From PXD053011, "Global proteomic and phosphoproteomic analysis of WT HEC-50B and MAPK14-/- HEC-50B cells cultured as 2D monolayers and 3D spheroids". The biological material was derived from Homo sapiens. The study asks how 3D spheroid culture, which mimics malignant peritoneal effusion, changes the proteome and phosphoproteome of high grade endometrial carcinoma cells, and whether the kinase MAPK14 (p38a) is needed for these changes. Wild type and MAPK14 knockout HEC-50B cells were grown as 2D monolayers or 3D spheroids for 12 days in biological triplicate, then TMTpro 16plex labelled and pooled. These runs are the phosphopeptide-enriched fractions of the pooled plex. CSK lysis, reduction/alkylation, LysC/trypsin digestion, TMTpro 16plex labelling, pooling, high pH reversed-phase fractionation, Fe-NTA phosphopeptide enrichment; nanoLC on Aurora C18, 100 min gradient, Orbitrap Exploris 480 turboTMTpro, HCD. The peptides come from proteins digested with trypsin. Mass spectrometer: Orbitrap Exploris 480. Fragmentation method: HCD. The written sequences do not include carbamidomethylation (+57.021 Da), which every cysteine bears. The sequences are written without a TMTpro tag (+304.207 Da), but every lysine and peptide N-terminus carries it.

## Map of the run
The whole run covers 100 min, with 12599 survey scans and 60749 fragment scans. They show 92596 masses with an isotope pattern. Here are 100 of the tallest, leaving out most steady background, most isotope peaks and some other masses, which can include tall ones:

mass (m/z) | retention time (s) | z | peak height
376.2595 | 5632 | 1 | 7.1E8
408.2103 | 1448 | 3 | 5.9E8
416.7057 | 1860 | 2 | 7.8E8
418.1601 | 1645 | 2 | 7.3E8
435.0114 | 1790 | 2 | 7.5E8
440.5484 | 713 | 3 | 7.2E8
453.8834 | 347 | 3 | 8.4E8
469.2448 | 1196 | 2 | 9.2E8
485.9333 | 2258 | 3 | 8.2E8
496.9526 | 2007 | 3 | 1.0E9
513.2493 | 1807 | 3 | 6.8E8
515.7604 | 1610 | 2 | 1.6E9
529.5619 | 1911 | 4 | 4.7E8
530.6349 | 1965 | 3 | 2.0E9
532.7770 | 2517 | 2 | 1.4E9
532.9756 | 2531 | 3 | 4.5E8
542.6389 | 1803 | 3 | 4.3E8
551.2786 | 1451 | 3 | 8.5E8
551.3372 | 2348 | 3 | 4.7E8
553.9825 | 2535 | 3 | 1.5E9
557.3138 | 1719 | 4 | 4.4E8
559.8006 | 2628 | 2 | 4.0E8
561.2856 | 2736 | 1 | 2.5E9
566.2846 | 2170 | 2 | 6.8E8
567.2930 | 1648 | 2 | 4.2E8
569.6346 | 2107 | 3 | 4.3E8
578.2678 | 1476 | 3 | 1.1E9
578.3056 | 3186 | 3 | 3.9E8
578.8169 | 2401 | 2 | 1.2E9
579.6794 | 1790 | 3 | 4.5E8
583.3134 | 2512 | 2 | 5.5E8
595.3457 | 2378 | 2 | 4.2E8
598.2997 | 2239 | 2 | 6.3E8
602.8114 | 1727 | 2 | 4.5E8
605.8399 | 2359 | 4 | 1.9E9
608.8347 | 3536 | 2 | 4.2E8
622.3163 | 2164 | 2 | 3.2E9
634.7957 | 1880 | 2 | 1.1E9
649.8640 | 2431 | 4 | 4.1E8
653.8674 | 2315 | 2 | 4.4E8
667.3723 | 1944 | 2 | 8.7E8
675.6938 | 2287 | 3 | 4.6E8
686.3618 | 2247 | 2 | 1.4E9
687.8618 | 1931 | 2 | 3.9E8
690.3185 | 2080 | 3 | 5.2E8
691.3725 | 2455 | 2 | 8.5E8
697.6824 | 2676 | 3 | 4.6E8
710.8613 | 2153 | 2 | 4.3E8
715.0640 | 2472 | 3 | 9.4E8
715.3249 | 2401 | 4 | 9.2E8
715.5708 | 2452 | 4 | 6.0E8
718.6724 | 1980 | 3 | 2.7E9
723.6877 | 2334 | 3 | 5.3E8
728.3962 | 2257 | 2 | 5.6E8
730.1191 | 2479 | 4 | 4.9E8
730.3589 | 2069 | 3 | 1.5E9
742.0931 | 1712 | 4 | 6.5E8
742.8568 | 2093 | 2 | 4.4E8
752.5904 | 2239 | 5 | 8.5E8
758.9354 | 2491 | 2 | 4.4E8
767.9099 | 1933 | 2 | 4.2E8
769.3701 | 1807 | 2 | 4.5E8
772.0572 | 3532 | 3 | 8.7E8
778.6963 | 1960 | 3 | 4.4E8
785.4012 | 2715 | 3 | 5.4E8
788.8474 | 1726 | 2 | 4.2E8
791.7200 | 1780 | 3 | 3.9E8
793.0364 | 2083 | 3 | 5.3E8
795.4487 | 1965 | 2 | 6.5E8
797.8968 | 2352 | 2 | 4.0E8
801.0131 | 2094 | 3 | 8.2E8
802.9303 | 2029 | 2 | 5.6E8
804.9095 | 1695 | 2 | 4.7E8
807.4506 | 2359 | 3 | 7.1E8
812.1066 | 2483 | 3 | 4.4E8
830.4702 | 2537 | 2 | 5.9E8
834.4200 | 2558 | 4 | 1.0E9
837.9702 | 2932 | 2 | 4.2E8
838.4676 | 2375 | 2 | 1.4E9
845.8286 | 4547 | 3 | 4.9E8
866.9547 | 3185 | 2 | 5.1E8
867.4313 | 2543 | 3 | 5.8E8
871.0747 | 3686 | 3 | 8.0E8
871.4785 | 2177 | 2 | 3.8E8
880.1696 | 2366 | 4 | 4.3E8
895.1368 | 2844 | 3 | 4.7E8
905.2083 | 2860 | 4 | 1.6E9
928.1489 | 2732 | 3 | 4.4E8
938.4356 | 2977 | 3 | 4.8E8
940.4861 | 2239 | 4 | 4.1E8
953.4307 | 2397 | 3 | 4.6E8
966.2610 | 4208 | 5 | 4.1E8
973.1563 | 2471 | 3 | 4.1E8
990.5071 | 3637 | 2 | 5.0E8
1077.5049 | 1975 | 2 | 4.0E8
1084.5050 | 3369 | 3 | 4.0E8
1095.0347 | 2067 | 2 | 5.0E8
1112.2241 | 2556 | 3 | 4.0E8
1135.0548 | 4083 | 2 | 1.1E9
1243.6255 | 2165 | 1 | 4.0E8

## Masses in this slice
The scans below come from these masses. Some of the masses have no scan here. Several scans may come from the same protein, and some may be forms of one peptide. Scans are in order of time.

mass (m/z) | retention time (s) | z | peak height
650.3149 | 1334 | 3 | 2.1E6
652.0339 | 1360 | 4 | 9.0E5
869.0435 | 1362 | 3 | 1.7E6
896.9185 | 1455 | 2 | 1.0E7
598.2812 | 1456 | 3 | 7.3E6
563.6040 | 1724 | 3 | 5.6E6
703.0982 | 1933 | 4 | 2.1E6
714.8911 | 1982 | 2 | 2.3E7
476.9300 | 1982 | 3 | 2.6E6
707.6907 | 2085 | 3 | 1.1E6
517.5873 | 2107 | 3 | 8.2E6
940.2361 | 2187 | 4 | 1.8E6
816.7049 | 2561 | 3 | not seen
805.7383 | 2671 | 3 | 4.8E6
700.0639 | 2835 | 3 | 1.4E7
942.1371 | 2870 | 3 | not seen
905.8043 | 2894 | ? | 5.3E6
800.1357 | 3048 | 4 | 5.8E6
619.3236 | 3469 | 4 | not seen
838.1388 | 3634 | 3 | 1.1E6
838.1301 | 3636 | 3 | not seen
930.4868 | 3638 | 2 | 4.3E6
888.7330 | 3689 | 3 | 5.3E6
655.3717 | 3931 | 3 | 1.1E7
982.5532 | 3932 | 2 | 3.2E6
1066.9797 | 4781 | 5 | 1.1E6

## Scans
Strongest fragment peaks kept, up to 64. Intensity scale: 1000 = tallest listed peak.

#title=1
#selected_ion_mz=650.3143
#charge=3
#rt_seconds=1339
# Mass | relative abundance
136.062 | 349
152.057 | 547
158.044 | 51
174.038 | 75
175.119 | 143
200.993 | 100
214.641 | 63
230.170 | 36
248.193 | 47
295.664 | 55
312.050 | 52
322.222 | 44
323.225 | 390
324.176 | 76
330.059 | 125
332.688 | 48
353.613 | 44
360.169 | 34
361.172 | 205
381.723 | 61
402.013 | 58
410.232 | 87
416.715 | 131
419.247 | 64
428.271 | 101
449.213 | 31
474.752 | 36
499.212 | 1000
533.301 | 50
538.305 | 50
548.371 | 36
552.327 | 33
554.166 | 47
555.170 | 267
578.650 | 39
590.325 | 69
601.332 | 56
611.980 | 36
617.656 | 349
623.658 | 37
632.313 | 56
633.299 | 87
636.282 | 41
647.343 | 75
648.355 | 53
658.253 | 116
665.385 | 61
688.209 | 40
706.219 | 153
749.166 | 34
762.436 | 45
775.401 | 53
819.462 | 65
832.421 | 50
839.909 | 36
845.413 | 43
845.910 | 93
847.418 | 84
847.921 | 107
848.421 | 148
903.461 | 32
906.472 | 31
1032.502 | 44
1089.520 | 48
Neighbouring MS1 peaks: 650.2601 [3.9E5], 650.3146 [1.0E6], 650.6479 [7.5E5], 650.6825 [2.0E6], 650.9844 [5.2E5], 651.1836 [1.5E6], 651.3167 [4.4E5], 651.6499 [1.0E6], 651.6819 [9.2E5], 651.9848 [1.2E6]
Top candidate: GGGGGGQGAEGPPGT(+79.97)PRR
Match confidence: very high
From: Rho guanine nucleotide exchange factor 40 (ARHGEF40, Q8TER5)
Explained peaks: y1+ = 175.119, y3++ = 214.641, y7-H3PO4++ = 381.723, y8-H3PO4++ = 410.232, y3+ = 428.271, y9-H3PO4++ = 474.752, b4+ = 533.301, b5+ = 590.325, parent-H3PO4+++ = 617.656, b6+ = 647.343, y6-H3PO4+ = 665.385, y7-H3PO4+ = 762.436, b7+ = 775.401, y8-H3PO4+ = 819.462, b8+ = 832.421, b9+ = 903.461, b10+ = 1032.502, b11+ = 1089.520

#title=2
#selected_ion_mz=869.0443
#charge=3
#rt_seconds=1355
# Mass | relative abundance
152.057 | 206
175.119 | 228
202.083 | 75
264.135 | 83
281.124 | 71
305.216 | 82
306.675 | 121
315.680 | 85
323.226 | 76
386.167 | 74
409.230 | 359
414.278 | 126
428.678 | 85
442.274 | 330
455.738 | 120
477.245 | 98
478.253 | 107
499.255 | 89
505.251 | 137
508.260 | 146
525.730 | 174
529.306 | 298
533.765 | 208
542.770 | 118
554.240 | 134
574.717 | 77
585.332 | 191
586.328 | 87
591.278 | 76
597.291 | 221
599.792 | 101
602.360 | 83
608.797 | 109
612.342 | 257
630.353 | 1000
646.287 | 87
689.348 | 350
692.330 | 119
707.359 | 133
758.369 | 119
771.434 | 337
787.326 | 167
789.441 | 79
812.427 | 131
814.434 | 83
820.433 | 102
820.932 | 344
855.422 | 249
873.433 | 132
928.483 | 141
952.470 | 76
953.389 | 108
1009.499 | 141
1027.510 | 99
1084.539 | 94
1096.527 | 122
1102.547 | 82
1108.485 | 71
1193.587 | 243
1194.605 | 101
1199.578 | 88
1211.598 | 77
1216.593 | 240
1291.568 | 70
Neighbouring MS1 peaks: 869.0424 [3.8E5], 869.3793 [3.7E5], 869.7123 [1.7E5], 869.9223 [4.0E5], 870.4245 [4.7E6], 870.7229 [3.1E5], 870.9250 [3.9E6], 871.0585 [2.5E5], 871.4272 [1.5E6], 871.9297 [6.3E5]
Top candidate: HSTPSNSSNPSGPPS(+79.97)PNS(+79.97)PHR
Match confidence: high
Alternatives: HSTPSNSSNPS(+79.97)GPPSPNS(+79.97)PHR (very low)
From: Serine/threonine-protein kinase MRCK beta (CDC42BPB, Q9Y5S2)
Explained peaks, assuming the first: y1+ = 175.119, int. SN = 202.083, tag ion = 305.216, b3-H2O++ = 306.675, b3++ = 315.680, int. PSNS = 386.167, y3+ = 409.230, a1+ = 414.278, y7-H3PO4++ = 428.678, b1+ = 442.274, b6-H2O++ = 455.738, y4-H3PO4+ = 478.253, b7-H2O++ = 499.255, b7++ = 508.260, y9-H3PO4++ = 525.730, b2+ = 529.306, b8-H2O++ = 542.770, y10-H3PO4++ = 554.240, y9++ = 574.717, b9-H2O++ = 599.792, a3+ = 602.360, b9++ = 608.797, b3-H2O+ = 612.342, b3+ = 630.353, y12-H3PO4++ = 646.287, y6-H3PO4+ = 689.348, b11-NH3++ = 692.330, y6+ = 787.326, b5+ = 814.434, b6+ = 928.483, y8-H3PO4+ = 953.389, b8-H2O+ = 1084.539, b8+ = 1102.547, b9+ = 1216.593, y12-H3PO4+ = 1291.568

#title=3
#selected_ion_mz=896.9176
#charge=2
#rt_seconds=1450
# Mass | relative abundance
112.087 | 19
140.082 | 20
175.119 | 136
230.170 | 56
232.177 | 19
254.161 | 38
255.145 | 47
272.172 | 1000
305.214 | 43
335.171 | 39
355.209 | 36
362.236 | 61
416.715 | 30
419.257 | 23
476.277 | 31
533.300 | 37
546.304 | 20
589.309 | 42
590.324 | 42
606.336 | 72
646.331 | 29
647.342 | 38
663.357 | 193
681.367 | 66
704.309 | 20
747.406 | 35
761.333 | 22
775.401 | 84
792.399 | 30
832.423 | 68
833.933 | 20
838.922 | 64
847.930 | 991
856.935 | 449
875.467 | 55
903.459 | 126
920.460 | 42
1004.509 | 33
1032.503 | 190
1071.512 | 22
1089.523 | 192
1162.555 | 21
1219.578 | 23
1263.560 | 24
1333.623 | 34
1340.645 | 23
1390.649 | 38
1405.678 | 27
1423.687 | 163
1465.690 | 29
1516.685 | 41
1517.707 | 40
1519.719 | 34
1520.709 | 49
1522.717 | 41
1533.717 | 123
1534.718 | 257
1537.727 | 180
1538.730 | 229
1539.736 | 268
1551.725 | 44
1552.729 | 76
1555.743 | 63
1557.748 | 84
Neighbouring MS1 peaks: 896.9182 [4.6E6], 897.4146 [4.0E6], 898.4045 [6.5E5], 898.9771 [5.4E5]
Against scan 1, the neutral mass is about 156.10 Da lighter. Recurring here: scan 1's b5+, b6+, b7+, b8+, b9+, b10+, b11+ and y1+. Shifted by that mass: that scan's y3+ to 272.172 (y2+ here).
Top candidate: GGGGGGQGAEGPPGT(+79.97)PR
Match confidence: very high
From: Rho guanine nucleotide exchange factor 40 (ARHGEF40, Q8TER5)
Explained peaks: immonium R-NH3 = 112.087, y1+ = 175.119, y2-H2O+ = 254.161, y2-NH3+ = 255.145, y2+ = 272.172, tag ion = 305.214, y3-H3PO4+ = 355.209, b1+ = 362.236, b2+ = 419.257, b3+ = 476.277, b4+ = 533.300, b5+ = 590.324, y6-H3PO4+ = 606.336, b6+ = 647.342, y7-H3PO4+ = 663.357, y6+ = 704.309, a7+ = 747.406, y7+ = 761.333, b7+ = 775.401, y8-H3PO4+ = 792.399, b8+ = 832.423, parent-H3PO4++ = 847.930, a9+ = 875.467, b9+ = 903.459, y10-H3PO4+ = 920.460, a10+ = 1004.509, b10+ = 1032.503, b11-H2O+ = 1071.512, b11+ = 1089.523, y13-H3PO4+ = 1162.555, y14-H3PO4+ = 1219.578, y16-H3PO4+ = 1333.623, b14+ = 1340.645, b15-H3PO4+ = 1423.687

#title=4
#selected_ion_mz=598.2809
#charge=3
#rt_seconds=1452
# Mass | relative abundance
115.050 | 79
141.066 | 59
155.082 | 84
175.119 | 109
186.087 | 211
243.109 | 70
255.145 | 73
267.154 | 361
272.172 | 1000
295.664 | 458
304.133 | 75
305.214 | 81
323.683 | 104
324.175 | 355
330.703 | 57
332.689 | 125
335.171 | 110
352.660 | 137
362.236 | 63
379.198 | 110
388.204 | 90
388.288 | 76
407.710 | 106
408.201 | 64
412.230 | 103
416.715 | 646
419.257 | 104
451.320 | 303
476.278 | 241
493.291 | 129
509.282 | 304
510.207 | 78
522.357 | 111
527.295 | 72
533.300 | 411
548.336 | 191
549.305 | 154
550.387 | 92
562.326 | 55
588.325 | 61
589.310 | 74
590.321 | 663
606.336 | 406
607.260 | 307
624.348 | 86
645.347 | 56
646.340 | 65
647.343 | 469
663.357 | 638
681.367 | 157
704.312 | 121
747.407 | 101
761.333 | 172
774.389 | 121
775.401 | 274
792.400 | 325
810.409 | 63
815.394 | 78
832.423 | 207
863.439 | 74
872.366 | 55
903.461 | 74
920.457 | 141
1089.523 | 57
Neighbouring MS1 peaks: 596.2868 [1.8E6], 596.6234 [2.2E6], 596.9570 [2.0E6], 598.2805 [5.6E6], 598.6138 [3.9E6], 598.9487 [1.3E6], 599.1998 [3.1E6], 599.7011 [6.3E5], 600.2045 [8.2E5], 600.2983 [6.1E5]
Same neutral mass as scan 3, in a different charge state and at about the same time. Recurring here: scan 3's b7+, b8+, b9+, b11+, y1+, y2+, y6+ and y7+.
Top candidate: GGGGGGQGAEGPPGT(+79.97)PR
Match confidence: very high
From: Rho guanine nucleotide exchange factor 40 (ARHGEF40, Q8TER5)
Explained peaks: int. GG = 115.050, int. GP = 155.082, y1+ = 175.119, int. GQ = 186.087, int. GGQ = 243.109, y2-NH3+ = 255.145, y2+ = 272.172, y5++ = 304.133, tag ion = 305.214, y6++ = 352.660, b1+ = 362.236, y4-H3PO4+ = 412.230, b2+ = 419.257, b3+ = 476.278, y5-H3PO4+ = 509.282, y4+ = 510.207, b4+ = 533.300, a5+ = 562.326, b5+ = 590.321, y6-H3PO4+ = 606.336, y5+ = 607.260, b6+ = 647.343, y7-H3PO4+ = 663.357, y6+ = 704.312, a7+ = 747.407, y7+ = 761.333, b7+ = 775.401, y8-H3PO4+ = 792.400, b8-NH3+ = 815.394, b8+ = 832.423, y9-H3PO4+ = 863.439, y8-H2O+ = 872.366, b9+ = 903.461, y10-H3PO4+ = 920.457, b11+ = 1089.523

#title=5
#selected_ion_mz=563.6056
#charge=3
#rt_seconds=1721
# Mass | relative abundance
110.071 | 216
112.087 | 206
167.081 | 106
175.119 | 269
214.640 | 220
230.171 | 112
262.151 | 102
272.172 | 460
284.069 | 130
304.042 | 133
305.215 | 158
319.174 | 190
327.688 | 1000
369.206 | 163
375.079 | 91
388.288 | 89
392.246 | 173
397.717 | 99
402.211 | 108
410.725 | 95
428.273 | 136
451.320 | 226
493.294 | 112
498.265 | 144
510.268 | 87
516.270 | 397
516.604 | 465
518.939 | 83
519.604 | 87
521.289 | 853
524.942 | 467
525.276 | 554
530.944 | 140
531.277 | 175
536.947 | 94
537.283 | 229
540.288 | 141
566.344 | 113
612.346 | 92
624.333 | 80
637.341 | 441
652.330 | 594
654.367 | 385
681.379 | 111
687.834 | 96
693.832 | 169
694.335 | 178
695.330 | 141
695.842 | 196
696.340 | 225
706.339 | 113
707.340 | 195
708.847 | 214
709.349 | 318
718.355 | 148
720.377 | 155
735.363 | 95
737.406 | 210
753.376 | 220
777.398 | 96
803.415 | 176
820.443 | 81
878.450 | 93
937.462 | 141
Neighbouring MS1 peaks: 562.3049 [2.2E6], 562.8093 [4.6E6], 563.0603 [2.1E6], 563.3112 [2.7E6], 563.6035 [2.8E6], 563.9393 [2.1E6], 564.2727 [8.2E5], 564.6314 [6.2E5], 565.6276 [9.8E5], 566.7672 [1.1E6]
Top candidate: SEMTTT(+79.97)PERPR
Match confidence: very high
From: Multifunctional protein CAD (CAD, P27708)
Explained peaks: immonium R-NH3 = 112.087, y1+ = 175.119, y3++ = 214.640, y2+ = 272.172, tag ion = 305.215, y5-NH3++ = 319.174, y5++ = 327.688, y6-H3PO4++ = 369.206, b1+ = 392.246, y3+ = 428.273, a2+ = 493.294, b2+ = 521.289, parent-H3PO4+++ = 530.944, parent-H3PO4+++ isotope = 531.277, y4-NH3+ = 540.288, a3+ = 624.333, y5-NH3+ = 637.341, b3+ = 652.330, y5+ = 654.367, b4-H2O+ = 735.363, y6-H3PO4+ = 737.406, b4+ = 753.376, b6-H3PO4+ = 937.462

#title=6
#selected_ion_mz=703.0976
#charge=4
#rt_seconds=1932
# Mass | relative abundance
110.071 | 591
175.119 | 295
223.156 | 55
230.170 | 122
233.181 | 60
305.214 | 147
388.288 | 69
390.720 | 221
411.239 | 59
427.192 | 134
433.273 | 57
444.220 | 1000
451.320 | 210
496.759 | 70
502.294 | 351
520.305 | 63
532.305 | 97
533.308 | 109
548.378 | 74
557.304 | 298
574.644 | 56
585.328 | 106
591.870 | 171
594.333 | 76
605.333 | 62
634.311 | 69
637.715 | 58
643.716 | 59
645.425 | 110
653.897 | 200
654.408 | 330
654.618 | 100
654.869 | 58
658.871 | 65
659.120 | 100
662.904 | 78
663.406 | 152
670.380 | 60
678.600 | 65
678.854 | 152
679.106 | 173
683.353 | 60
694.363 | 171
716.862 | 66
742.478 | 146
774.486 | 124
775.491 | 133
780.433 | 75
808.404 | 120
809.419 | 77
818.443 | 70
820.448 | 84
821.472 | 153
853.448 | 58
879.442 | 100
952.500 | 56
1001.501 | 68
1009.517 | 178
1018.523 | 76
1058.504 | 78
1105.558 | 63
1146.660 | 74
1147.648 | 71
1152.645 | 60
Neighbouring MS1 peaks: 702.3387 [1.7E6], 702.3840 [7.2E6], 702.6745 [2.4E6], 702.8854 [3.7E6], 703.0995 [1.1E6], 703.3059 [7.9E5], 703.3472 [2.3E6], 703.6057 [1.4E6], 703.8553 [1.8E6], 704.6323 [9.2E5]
Top candidate: QS(+79.97)PALQHRPMGQSQANHIPGDR
Match confidence: low
Alternatives: QSPALQHRPMGQS(+79.97)QANHIPGDR (low)
From: Membrane-associated guanylate kinase, WW and PDZ domain-containing protein 3 (MAGI3, Q5TCQ9)
Explained peaks, assuming the first: immonium H = 110.071, y1+ = 175.119, tag ion = 305.214, y4-NH3+ = 427.192, b1+ = 433.273, y4+ = 444.220, b2-H3PO4+ = 502.294, y5+ = 557.304, b4-H3PO4+ = 670.380, parent-H3PO4++++ = 678.600, parent-H3PO4++++ isotope = 678.854, parent-H3PO4++++ 2nd isotope = 679.106, y6+ = 694.363, y7+ = 808.404, y8+ = 879.442, b15-H3PO4++ = 952.500, b16++ = 1058.504, y20++ = 1105.558

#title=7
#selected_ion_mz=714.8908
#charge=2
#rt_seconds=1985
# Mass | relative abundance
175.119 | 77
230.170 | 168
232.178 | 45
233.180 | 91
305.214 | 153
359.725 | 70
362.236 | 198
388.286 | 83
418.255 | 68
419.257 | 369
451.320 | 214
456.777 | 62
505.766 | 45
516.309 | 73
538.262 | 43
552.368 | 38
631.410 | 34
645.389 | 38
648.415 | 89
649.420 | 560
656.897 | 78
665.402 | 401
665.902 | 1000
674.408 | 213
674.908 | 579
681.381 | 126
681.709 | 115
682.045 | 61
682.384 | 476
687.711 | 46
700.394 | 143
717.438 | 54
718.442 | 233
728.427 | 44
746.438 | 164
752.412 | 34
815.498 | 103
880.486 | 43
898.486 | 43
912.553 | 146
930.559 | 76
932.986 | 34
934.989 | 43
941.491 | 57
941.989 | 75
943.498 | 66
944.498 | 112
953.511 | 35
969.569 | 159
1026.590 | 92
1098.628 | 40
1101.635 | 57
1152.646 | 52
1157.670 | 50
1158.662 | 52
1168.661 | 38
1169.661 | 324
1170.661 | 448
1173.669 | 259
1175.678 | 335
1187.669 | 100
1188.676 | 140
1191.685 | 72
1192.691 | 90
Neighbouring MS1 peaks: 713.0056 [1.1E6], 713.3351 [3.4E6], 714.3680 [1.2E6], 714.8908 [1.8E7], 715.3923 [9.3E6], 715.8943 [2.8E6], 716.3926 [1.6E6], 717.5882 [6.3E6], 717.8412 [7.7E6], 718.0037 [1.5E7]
Top candidate: GGPPS(+79.97)PTK
Match confidence: very high
From: Membrane-associated guanylate kinase, WW and PDZ domain-containing protein 3 (MAGI3, Q5TCQ9)
Explained peaks: tag ion = 305.214, y4-H3PO4++ = 359.725, b1+ = 362.236, b2+ = 419.257, y1+ = 451.320, y6-H3PO4++ = 456.777, y6++ = 505.766, b3+ = 516.309, y2+ = 552.368, y3-H2O+ = 631.410, y3+ = 649.420, parent-H3PO4++ = 665.902, b5-H3PO4+ = 682.384, y4-H3PO4+ = 718.442, y5-H3PO4+ = 815.498, b7-H3PO4+ = 880.486, y6-H3PO4+ = 912.553, y7-H3PO4+ = 969.569

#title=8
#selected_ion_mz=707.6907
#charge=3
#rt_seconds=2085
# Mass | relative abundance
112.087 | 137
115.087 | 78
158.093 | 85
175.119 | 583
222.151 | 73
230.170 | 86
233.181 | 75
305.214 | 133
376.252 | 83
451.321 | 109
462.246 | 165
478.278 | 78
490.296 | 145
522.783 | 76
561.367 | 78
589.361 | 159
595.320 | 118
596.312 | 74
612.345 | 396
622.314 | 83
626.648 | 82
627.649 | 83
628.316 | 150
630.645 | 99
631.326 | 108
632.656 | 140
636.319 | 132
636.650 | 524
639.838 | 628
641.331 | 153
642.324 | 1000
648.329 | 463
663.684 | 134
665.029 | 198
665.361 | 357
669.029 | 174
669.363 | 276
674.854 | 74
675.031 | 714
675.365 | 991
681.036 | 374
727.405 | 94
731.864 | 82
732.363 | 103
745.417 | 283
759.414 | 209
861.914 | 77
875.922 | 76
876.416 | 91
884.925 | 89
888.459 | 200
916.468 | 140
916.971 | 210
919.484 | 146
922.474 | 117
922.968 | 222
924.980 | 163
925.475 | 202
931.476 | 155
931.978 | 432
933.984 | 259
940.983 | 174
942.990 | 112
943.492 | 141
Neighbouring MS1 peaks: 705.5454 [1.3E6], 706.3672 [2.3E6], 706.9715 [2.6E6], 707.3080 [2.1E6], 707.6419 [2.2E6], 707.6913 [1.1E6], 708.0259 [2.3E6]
Top candidate: ANVSS(+79.97)PHREFPPATAR
Match confidence: moderate
Alternatives: ANVS(+79.97)SPHREFPPATAR (very low)
From: Proteasome inhibitor PI31 subunit (PSMF1, Q92530)
Explained peaks, assuming the first: immonium R-NH3 = 112.087, y1-NH3+ = 158.093, y1+ = 175.119, tag ion = 305.214, b1+ = 376.252, b2+ = 490.296, y9++ = 522.783, a3+ = 561.367, b3+ = 589.361, y6-NH3+ = 595.320, y6+ = 612.345, y11-NH3++ = 631.326, y11++ = 639.838, parent-H3PO4+++ = 675.031, parent-H3PO4+++ isotope = 675.365, b5-H3PO4+ = 745.417, y7+ = 759.414, y8+ = 888.459, b15-H3PO4++ = 924.980, b15-H3PO4++ isotope = 925.475

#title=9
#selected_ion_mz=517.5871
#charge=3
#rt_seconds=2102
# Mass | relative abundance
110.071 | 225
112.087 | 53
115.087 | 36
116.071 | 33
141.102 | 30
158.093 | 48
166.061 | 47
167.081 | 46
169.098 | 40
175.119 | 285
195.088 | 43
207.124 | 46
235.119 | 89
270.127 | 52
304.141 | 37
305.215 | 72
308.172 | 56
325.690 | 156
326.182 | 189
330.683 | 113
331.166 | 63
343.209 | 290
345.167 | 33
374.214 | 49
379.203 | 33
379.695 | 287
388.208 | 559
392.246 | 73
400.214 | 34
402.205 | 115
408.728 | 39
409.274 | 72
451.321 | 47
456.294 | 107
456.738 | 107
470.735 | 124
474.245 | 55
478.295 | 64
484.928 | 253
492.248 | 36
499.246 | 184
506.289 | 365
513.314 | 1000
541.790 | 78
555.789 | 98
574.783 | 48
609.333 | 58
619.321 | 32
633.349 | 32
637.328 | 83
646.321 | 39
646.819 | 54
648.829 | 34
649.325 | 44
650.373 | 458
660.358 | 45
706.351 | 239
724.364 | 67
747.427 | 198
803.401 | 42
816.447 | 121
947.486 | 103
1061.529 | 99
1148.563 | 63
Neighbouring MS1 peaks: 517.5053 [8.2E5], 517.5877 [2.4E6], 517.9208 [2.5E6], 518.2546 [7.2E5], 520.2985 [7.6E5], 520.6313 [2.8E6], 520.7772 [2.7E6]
Top candidate: SNMS(+79.97)PHGLPAR
Match confidence: very high
From: Metastasis-associated protein MTA1 (MTA1, Q13330)
Explained peaks: immonium H = 110.071, immonium R-NH3 = 112.087, int. PA-CO = 141.102, y1-NH3+ = 158.093, int. PA = 169.098, y1+ = 175.119, int. HG = 195.088, int. PH-CO = 207.124, int. PH = 235.119, tag ion = 305.215, int. HGL = 308.172, y6++ = 325.690, y3-NH3+ = 326.182, y3+ = 343.209, y7++ = 374.214, b1+ = 392.246, y8-H3PO4++ = 408.728, y4+ = 456.294, b6-H3PO4++ = 470.735, y9-H3PO4++ = 474.245, a2+ = 478.295, parent-H3PO4+++ = 484.928, b7-H3PO4++ = 499.246, b2+ = 506.289, y5+ = 513.314, b8-H3PO4++ = 555.789, a3+ = 609.333, b3-H2O+ = 619.321, y6-NH3+ = 633.349, b3+ = 637.328, y6+ = 650.373, b4-H3PO4+ = 706.351, y7+ = 747.427, b5-H3PO4+ = 803.401, y8-H3PO4+ = 816.447, y9-H3PO4+ = 947.486, y10-H3PO4+ = 1061.529

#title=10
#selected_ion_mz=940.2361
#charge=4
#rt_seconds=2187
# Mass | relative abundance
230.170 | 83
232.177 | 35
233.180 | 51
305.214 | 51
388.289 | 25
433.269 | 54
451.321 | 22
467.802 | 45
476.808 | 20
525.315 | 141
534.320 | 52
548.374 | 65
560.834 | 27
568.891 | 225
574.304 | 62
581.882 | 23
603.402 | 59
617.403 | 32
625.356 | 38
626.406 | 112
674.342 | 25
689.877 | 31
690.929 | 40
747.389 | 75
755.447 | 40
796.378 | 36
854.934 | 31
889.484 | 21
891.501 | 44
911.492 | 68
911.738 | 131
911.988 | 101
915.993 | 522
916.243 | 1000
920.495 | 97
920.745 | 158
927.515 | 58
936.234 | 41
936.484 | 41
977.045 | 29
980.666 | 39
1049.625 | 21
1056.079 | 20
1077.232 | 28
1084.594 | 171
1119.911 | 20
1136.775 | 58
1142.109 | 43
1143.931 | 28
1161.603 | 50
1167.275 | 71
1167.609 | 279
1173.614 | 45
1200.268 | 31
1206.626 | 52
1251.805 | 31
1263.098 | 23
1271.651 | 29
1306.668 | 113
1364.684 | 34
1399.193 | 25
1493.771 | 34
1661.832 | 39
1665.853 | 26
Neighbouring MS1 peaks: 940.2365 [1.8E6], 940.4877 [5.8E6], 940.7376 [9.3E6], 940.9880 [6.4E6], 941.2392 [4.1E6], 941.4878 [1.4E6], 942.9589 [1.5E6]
Top candidate: RDPQDDVYLDITDRLCFAILYS(+79.97)RPK
Match confidence: very low
Alternatives: RDPQDDVY(+79.97)LDITDRLCFAILYSRPK (very low); RDPQDDVYLDITDRLCFAILY(+79.97)SRPK (very low)
From: Dual specificity protein phosphatase CDC14B (CDC14B, O60729), if the peptide is right
Explained peaks, assuming the first: tag ion = 305.214, y1+ = 451.321, y6-H3PO4++ = 525.315, y2+ = 548.374, y6++ = 574.304, y9-H3PO4++ = 690.929, y6-H3PO4+ = 1049.625, y16-H2O++ = 1167.609

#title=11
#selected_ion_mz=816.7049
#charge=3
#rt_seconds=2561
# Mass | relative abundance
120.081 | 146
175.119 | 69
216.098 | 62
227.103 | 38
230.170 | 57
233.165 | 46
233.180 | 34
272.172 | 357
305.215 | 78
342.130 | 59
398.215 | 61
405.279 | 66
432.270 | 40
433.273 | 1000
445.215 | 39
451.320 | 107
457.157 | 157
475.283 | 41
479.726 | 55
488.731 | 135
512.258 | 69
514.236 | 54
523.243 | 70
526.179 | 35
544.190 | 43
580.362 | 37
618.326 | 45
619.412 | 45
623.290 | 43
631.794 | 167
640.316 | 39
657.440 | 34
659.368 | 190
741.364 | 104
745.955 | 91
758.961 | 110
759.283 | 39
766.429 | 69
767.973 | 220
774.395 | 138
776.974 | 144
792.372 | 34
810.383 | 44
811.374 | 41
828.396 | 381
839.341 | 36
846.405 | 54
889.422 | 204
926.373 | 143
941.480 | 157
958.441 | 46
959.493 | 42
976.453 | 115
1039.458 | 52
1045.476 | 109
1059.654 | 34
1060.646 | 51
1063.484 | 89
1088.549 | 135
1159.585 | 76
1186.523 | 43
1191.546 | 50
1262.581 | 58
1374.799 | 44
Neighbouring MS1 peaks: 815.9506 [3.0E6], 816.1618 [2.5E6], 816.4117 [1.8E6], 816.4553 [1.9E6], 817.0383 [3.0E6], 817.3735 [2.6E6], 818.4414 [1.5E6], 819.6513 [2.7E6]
Top candidate: QPEDDSSQAFISTQNGS(+79.97)PR
Match confidence: very high
From: Membrane-associated guanylate kinase, WW and PDZ domain-containing protein 3 (MAGI3, Q5TCQ9)
Explained peaks: immonium F = 120.081, y1+ = 175.119, int. SQ = 216.098, int. PE = 227.103, y2+ = 272.172, tag ion = 305.215, int. PED = 342.130, y4-H3PO4+ = 398.215, a1+ = 405.279, b1+ = 433.273, int. PEDD = 457.157, y5-H3PO4+ = 512.258, int. PEDDS = 544.190, y6-H3PO4+ = 640.316, b3+ = 659.368, y7-H3PO4+ = 741.364, b4+ = 774.395, y8-H3PO4+ = 828.396, y7+ = 839.341, b5+ = 889.422, y8+ = 926.373, y9-H3PO4+ = 941.480, b6-H2O+ = 958.441, b6+ = 976.453, y9+ = 1039.458, b7-H2O+ = 1045.476, b7+ = 1063.484, y10-H3PO4+ = 1088.549, y11-H3PO4+ = 1159.585, y10+ = 1186.523, b8+ = 1191.546, b9+ = 1262.581

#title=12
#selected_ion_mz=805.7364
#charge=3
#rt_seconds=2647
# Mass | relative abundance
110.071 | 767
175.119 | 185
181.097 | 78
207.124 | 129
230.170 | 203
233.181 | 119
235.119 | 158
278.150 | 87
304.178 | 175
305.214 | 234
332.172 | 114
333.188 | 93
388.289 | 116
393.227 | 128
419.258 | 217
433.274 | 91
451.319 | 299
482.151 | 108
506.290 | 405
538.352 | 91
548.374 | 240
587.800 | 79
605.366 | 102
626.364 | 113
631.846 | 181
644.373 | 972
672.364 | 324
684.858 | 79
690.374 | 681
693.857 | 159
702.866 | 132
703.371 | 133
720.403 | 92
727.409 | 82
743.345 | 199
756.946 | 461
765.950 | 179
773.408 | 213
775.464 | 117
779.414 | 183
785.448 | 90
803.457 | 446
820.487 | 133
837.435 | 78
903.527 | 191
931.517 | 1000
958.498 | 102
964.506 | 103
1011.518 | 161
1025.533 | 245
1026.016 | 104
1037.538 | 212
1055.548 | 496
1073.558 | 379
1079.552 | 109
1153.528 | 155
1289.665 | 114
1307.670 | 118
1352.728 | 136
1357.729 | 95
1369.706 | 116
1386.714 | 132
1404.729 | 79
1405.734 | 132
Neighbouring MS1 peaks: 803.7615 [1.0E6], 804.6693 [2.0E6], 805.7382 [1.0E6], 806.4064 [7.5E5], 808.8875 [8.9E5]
Top candidate: NSPSLQPPHPGSST(+79.97)PTLASR
Match confidence: high
Alternatives: NSPSLQPPHPGSS(+79.97)TPTLASR (very low)
From: Rho guanine nucleotide exchange factor 40 (ARHGEF40, Q8TER5)
Explained peaks, assuming the first: immonium H = 110.071, y1+ = 175.119, int. PH-CO = 207.124, int. PH = 235.119, tag ion = 305.214, int. PPH = 332.172, y3+ = 333.188, b1+ = 419.258, b2+ = 506.290, y6-H2O+ = 626.364, b9++ = 631.846, y6+ = 644.373, b4-H2O+ = 672.364, b4+ = 690.374, y14-H3PO4++ = 693.857, y7-H3PO4+ = 727.409, a5+ = 775.464, b5-H2O+ = 785.448, b5+ = 803.457, b14-H3PO4++ = 837.435, a6+ = 903.527, b6+ = 931.517, y10-H3PO4+ = 958.498, y11-H3PO4+ = 1055.548, y11+ = 1153.528, y13-H3PO4+ = 1289.665, y14-H3PO4+ = 1386.714

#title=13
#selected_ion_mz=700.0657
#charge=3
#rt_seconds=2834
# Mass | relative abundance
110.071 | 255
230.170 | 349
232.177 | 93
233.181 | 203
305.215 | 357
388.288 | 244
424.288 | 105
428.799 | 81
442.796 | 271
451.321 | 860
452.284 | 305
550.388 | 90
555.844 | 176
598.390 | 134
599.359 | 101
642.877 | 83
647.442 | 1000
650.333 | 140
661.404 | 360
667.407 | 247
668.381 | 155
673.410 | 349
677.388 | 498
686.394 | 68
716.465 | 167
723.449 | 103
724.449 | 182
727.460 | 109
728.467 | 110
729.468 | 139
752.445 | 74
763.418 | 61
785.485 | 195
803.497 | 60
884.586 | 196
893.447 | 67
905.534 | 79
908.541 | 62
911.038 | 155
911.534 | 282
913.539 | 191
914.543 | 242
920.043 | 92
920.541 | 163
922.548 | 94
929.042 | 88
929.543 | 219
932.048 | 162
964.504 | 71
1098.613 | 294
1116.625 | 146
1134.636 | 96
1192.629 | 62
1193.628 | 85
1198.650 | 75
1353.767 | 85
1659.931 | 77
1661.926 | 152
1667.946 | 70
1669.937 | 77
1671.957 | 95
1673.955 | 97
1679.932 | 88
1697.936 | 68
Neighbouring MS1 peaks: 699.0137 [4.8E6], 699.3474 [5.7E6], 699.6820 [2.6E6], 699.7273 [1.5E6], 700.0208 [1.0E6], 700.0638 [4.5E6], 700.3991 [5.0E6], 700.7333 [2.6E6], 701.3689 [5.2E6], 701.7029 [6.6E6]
Top candidate: FKPESSS(+79.97)PVK
Match confidence: very high
From: Membrane-associated guanylate kinase, WW and PDZ domain-containing protein 3 (MAGI3, Q5TCQ9)
Explained peaks: tag ion = 305.215, a1+ = 424.288, b2++ = 442.796, y1+ = 451.321, b1+ = 452.284, y2+ = 550.388, b4++ = 555.844, b5++ = 599.359, b6++ = 642.877, y3+ = 647.442, parent-H3PO4+++ = 667.407, b7-H3PO4++ = 677.388, y4-H3PO4+ = 716.465, y5-H3PO4+ = 803.497, b2+ = 884.586, y8-H3PO4+ = 1116.625, b7-H3PO4+ = 1353.767

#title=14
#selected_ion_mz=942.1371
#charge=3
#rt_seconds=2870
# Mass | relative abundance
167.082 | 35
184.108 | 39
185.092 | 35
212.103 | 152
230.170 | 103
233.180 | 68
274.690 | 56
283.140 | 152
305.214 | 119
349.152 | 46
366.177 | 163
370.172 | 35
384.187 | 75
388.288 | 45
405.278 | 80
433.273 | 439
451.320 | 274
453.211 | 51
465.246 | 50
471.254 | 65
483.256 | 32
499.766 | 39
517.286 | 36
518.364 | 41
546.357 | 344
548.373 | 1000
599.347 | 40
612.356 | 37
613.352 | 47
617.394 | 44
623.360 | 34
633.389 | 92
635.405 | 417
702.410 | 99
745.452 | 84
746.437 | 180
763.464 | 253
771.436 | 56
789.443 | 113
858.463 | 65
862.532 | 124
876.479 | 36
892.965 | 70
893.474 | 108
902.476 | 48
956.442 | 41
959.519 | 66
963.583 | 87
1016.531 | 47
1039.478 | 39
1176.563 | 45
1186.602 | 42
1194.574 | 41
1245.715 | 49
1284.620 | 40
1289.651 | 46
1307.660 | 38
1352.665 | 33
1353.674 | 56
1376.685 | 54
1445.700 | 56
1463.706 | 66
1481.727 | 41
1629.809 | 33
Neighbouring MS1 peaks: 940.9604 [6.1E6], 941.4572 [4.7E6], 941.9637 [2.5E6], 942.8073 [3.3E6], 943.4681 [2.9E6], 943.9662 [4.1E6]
Top candidate: QISS(+79.97)SSTGCLSSPNATVQSPK
Match confidence: moderate
Alternatives: QISSS(+79.97)STGCLSSPNATVQSPK (very low); QISSSS(+79.97)TGCLSSPNATVQSPK (very low)
From: Influenza virus NS1A-binding protein (IVNS1ABP, Q9Y6Y0)
Explained peaks, assuming the first: int. SP-H2O = 167.082, int. PN-CO = 184.108, int. SP = 185.092, int. PN = 212.103, y2++ = 274.690, int. PNA = 283.140, tag ion = 305.214, int. SPNA = 370.172, int. PNAT = 384.187, a1+ = 405.278, b1+ = 433.273, y1+ = 451.320, int. PNATV = 483.256, a2+ = 518.364, b2+ = 546.357, y2+ = 548.373, y3-H2O+ = 617.394, y9++ = 623.360, b3+ = 633.389, y3+ = 635.405, b4-H3PO4+ = 702.410, y4-H2O+ = 745.452, y4-NH3+ = 746.437, y4+ = 763.464, b5-H3PO4+ = 789.443, y5+ = 862.532, b6-H3PO4+ = 876.479, b6-H2O+ = 956.442, y6+ = 963.583, b9-H3PO4+ = 1194.574, y9+ = 1245.715, b10-H3PO4+ = 1307.660, b12-H3PO4+ = 1481.727

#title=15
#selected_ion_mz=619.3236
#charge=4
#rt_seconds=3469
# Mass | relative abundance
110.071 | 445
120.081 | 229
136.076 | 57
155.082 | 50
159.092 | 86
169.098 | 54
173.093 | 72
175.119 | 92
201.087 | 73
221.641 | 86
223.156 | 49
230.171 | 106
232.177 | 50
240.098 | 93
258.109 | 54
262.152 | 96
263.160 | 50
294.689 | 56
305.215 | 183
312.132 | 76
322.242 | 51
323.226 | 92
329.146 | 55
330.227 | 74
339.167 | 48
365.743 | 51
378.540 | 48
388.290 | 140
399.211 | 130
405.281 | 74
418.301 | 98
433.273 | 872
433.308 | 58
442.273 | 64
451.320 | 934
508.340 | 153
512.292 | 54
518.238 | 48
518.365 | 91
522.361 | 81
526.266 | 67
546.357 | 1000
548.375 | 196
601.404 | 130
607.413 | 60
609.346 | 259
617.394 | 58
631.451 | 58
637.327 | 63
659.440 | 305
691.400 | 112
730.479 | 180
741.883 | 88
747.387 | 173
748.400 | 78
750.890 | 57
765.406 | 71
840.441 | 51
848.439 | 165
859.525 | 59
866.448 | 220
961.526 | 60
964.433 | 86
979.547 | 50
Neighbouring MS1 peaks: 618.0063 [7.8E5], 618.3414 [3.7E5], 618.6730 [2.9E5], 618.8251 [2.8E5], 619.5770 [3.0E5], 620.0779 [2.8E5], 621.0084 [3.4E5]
Top candidate: QLLAEQVSSHITSS(+79.97)PLHSR
Match confidence: moderate
Alternatives: QLLAEQVSSHITS(+79.97)SPLHSR (very low)
From: Syntaxin-16 (STX16, O14662)
Explained peaks, assuming the first: immonium H = 110.071, int. AE-CO = 173.093, y1+ = 175.119, int. AE = 201.087, int. EQ-H2O = 240.098, int. EQ = 258.109, y2+ = 262.152, tag ion = 305.215, int. SSH = 312.132, int. AEQ = 329.146, y3+ = 399.211, a1+ = 405.281, b1+ = 433.273, y4+ = 512.292, a2+ = 518.365, b2+ = 546.357, y5+ = 609.346, a3+ = 631.451, b3+ = 659.440, b4+ = 730.479, y7-H3PO4+ = 765.406, b5+ = 859.525, y8-H3PO4+ = 866.448, y8+ = 964.433, y9-H3PO4+ = 979.547

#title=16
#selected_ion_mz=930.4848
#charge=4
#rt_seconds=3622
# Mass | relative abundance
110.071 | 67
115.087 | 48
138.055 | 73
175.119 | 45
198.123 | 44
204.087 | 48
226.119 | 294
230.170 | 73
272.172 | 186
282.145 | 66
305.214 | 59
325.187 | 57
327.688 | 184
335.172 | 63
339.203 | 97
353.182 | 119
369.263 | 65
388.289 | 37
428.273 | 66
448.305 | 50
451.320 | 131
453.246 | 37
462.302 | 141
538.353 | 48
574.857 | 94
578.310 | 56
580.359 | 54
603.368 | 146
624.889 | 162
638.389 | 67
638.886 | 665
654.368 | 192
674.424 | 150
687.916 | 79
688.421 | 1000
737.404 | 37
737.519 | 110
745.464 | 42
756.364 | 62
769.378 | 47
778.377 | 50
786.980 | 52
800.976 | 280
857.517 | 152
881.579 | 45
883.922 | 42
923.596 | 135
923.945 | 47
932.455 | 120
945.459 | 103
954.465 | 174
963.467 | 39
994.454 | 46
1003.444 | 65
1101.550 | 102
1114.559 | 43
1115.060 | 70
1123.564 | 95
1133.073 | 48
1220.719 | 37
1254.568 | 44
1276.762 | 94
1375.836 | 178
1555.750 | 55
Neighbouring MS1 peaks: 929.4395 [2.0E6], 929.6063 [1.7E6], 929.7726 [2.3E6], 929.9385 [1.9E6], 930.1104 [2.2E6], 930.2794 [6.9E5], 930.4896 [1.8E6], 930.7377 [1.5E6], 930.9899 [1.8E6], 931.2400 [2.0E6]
Compared with scan 5, the neutral mass is about 2030.12 Da heavier. Recurring here: that scan's y1+, y2+, y3+, y5+ and y5++.
Top candidate: KWPQGAVPQLPPSAPATSEMTTT(+79.97)PERPR
Match confidence: high
From: Multifunctional protein CAD (CAD, P27708)
Explained peaks: y1+ = 175.119, int. PQ-CO = 198.123, int. PQ = 226.119, y2+ = 272.172, int. PPS = 282.145, tag ion = 305.214, int. VPQ = 325.187, y5++ = 327.688, int. PQL = 339.203, int. PPSA = 353.182, b1++ = 369.263, y3+ = 428.273, int. PQGAV = 453.246, b2++ = 462.302, b4++ = 574.857, b5++ = 603.368, b6++ = 638.886, y5+ = 654.368, b7++ = 688.421, y6-H3PO4+ = 737.404, b1+ = 737.519, y14-H3PO4++ = 778.377, b9++ = 800.976, b10++ = 857.517, b2+ = 923.596, y18-H3PO4++ = 954.465, y18-H2O++ = 994.454, y21-H3PO4++ = 1123.564, b6+ = 1276.762, b7+ = 1375.836, y14-H3PO4+ = 1555.750

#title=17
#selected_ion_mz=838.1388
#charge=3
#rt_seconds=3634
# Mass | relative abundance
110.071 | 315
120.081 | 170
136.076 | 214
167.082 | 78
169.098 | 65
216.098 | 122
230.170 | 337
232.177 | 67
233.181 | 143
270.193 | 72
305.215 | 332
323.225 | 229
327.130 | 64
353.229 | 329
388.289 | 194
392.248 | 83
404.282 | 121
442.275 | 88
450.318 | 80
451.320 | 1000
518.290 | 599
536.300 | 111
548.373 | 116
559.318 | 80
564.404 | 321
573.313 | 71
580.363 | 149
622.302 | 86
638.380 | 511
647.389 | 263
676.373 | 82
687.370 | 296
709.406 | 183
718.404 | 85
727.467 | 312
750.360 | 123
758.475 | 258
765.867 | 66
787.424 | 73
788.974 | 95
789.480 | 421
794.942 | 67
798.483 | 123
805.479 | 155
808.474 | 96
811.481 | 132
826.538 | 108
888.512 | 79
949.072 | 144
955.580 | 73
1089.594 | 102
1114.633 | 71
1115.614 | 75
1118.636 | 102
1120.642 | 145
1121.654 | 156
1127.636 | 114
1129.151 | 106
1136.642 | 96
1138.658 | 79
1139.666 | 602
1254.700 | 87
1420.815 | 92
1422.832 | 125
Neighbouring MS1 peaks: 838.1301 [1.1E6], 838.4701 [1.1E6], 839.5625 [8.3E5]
Top candidate: SGS(+79.97)PKLDPSEVYLK
Match confidence: very high
From: Membrane-associated guanylate kinase, WW and PDZ domain-containing protein 3 (MAGI3, Q5TCQ9)
Explained peaks: immonium Y = 136.076, tag ion = 305.215, b1+ = 392.248, y1+ = 451.320, b3-H3PO4+ = 518.290, y2+ = 564.404, b5++ = 573.313, b7-H3PO4++ = 638.380, b7++ = 687.370, y3+ = 727.467, int. PKLD = 758.475, b10-H3PO4++ = 794.942, parent-H3PO4+++ = 805.479, y4+ = 826.538, y11++ = 949.072, y5+ = 955.580, y7-H2O+ = 1121.654, y7+ = 1139.666, y8+ = 1254.700

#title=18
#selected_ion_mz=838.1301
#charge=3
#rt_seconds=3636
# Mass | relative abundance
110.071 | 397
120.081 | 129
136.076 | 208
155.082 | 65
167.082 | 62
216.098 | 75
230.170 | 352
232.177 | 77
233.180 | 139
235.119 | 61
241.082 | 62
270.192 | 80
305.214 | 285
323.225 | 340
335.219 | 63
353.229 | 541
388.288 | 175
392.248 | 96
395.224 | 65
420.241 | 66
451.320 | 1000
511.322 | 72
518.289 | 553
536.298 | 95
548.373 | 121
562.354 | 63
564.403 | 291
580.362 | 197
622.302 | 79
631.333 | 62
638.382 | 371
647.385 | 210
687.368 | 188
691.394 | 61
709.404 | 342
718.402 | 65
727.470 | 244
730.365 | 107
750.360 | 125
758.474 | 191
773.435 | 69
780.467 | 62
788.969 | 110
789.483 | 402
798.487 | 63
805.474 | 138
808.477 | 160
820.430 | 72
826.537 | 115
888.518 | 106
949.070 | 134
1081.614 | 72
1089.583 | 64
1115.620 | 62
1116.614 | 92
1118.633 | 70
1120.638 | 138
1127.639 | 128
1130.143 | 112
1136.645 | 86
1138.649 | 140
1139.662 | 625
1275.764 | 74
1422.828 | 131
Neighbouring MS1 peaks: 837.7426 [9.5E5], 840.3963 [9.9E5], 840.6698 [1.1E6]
The same precursor as scan 17 and at about the same time. Recurring here: scan 17's b1+, b7++, y1+, y2+, y3+, y4+, y7+ and y11++.
Top candidate: SGS(+79.97)PKLDPSEVYLK
Match confidence: high
From: Membrane-associated guanylate kinase, WW and PDZ domain-containing protein 3 (MAGI3, Q5TCQ9)
Explained peaks: immonium Y = 136.076, tag ion = 305.214, b1+ = 392.248, y1+ = 451.320, b3-H3PO4+ = 518.289, y2+ = 564.403, b7-H3PO4++ = 638.382, b7++ = 687.368, y3+ = 727.470, int. PKLD = 758.474, parent-H3PO4+++ = 805.474, y4+ = 826.537, y11++ = 949.070, y7+ = 1139.662, b7-H3PO4+ = 1275.764

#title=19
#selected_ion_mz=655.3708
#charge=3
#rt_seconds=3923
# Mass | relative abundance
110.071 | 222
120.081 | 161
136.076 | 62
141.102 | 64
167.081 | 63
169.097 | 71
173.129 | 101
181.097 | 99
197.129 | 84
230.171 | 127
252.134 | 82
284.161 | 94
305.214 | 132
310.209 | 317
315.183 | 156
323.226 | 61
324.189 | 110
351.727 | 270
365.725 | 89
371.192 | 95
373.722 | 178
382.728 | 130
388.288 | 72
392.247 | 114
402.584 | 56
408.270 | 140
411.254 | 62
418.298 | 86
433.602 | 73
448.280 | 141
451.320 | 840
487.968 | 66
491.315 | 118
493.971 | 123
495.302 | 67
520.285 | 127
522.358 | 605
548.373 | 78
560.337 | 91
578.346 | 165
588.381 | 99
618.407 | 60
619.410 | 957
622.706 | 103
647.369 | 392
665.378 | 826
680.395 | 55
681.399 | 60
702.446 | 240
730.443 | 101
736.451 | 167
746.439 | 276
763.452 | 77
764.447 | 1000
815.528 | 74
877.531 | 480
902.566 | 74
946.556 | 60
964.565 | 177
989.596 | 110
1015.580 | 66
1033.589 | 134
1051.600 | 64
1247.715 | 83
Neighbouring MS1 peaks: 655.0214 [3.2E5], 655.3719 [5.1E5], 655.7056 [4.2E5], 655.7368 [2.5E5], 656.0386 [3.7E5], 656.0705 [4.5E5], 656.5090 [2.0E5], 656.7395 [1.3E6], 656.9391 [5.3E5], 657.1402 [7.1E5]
Top candidate: SVSSVLSSLT(+79.97)PAK
Match confidence: very high
From: Metastasis-associated protein MTA1 (MTA1, Q13330)
Explained peaks: int. PA-CO = 141.102, int. PA = 169.097, tag ion = 305.214, y3++ = 310.209, y4-H3PO4++ = 351.727, b1+ = 392.247, y5-H3PO4++ = 408.270, y1+ = 451.320, b2+ = 491.315, y7-H3PO4++ = 495.302, y2+ = 522.358, b3-H2O+ = 560.337, b3+ = 578.346, y3+ = 619.410, parent-H3PO4+++ = 622.706, b4-H2O+ = 647.369, b4+ = 665.378, y4-H3PO4+ = 702.446, a5+ = 736.451, b5-H2O+ = 746.439, b5+ = 764.447, y5-H3PO4+ = 815.528, b6+ = 877.531, y6-H3PO4+ = 902.566, b7-H2O+ = 946.556, b7+ = 964.565, y7-H3PO4+ = 989.596, b8-H2O+ = 1033.589, b8+ = 1051.600, b10-H3PO4+ = 1247.715

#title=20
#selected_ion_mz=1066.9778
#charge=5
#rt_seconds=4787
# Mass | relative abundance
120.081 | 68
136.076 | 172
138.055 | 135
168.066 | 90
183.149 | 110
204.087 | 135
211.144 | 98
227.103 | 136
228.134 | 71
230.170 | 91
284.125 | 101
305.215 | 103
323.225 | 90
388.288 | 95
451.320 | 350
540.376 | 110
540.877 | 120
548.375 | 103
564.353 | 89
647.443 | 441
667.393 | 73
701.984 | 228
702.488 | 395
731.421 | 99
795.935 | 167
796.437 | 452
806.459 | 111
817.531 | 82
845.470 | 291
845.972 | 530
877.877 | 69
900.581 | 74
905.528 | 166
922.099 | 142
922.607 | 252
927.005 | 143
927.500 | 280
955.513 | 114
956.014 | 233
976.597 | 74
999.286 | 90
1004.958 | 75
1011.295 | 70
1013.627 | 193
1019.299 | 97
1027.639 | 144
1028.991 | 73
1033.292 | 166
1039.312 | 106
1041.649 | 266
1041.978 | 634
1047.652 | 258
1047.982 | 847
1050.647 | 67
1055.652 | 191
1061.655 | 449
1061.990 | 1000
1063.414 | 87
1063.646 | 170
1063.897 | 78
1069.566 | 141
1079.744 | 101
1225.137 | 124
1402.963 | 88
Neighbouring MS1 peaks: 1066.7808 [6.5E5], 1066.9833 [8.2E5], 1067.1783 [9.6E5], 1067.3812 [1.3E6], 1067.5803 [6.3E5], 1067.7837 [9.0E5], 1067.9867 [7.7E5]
Top candidate: KYYPTAEEVYGPEVETIVQEEDT(+79.97)QPLTEPIIKPVK isolated at M+1
Match confidence: low
Alternatives: KYYPTAEEVYGPEVET(+79.97)IVQEEDTQPLTEPIIKPVK isolated at M+1 (very low)
From: 116 kDa U5 small nuclear ribonucleoprotein component (EFTUD2, Q15029)
Explained peaks, assuming the first: immonium Y = 136.076, int. GPE = 284.125, tag ion = 305.215, y1+ = 451.320, y4++ = 540.376, y4++ isotope = 540.877, y3+ = 647.443, y7++ = 701.984, y7++ isotope = 702.488, b7++ = 731.421, b8++ = 795.935, b8++ isotope = 796.437, b9++ = 845.470, b9++ isotope = 845.972, b2+ = 900.581, y11++ = 922.099, y11++ isotope = 922.607, b10++ = 927.005, b10++ isotope = 927.500, b11++ = 955.513, b11++ isotope = 956.014, y13-H3PO4++ = 1027.639, b3+ = 1063.646, y4+ = 1079.744, y7+ = 1402.963

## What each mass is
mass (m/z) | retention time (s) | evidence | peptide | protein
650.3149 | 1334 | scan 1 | GGGGGGQGAEGPPGT(+79.97)PRR | ARHGEF40
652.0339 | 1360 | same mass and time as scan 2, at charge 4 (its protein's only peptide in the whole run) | HSTPSNSSNPSGPPS(+79.97)PNS(+79.97)PHR (site uncertain) | CDC42BPB (rests on one peptide)
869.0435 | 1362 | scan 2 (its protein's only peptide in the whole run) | HSTPSNSSNPSGPPS(+79.97)PNS(+79.97)PHR (site uncertain) | CDC42BPB (rests on one peptide)
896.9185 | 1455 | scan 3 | GGGGGGQGAEGPPGT(+79.97)PR | ARHGEF40
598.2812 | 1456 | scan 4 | GGGGGGQGAEGPPGT(+79.97)PR | ARHGEF40
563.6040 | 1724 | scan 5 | SEMTTT(+79.97)PERPR | CAD
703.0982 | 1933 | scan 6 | QS(+79.97)PALQHRPMGQSQANHIPGDR (site uncertain) | MAGI3
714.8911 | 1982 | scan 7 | GGPPS(+79.97)PTK | MAGI3
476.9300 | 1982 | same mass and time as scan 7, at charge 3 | GGPPS(+79.97)PTK | MAGI3
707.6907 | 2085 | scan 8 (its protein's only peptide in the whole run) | ANVSS(+79.97)PHREFPPATAR (site uncertain) | PSMF1 (rests on one peptide)
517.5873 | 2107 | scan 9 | SNMS(+79.97)PHGLPAR | MTA1
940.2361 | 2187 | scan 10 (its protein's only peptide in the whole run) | RDPQDDVYLDITDRLCFAILYS(+79.97)RPK (only a guess) | CDC14B, if the peptide is right (rests on one peptide)
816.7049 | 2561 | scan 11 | QPEDDSSQAFISTQNGS(+79.97)PR | MAGI3
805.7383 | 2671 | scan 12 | NSPSLQPPHPGSST(+79.97)PTLASR (site uncertain) | ARHGEF40
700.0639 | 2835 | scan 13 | FKPESSS(+79.97)PVK | MAGI3
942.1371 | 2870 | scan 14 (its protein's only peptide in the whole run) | QISS(+79.97)SSTGCLSSPNATVQSPK (site uncertain) | IVNS1ABP (rests on one peptide)
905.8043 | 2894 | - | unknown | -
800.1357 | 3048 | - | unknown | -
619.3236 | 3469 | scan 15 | QLLAEQVSSHITSS(+79.97)PLHSR (site uncertain) | STX16
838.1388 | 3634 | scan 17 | SGS(+79.97)PKLDPSEVYLK | MAGI3
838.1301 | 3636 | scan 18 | SGS(+79.97)PKLDPSEVYLK | MAGI3
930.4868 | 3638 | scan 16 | KWPQGAVPQLPPSAPATSEMTTT(+79.97)PERPR | CAD
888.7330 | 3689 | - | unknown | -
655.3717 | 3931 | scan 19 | SVSSVLSSLT(+79.97)PAK | MTA1
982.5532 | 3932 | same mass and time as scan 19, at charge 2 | SVSSVLSSLT(+79.97)PAK | MTA1
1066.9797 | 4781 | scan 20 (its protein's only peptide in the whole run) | KYYPTAEEVYGPEVETIVQEEDT(+79.97)QPLTEPIIKPVK isolated at M+1 (site uncertain) | EFTUD2 (rests on one peptide)

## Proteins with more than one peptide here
- Scans 1, 3, 4 and 12: 3 peptides of Rho guanine nucleotide exchange factor 40 (ARHGEF40, Q8TER5). These scans cover residues 357-374 and 1479-1498 of its 1519 residues.
- Scans 5 and 16: 2 peptides of Multifunctional protein CAD (CAD, P27708). These scans cover residues 1811-1838 of its 2225 residues.
- Scans 6, 7, 11, 13, 17 and 18: 5 peptides of Membrane-associated guanylate kinase, WW and PDZ domain-containing protein 3 (MAGI3, Q5TCQ9). These scans cover residues 655-662, 697-710, 816-834, 952-973 and 1444-1453 of its 1481 residues.
- Scans 9 and 19: 2 peptides of Metastasis-associated protein MTA1 (MTA1, Q13330). These scans cover residues 446-456 and 555-567 of its 715 residues.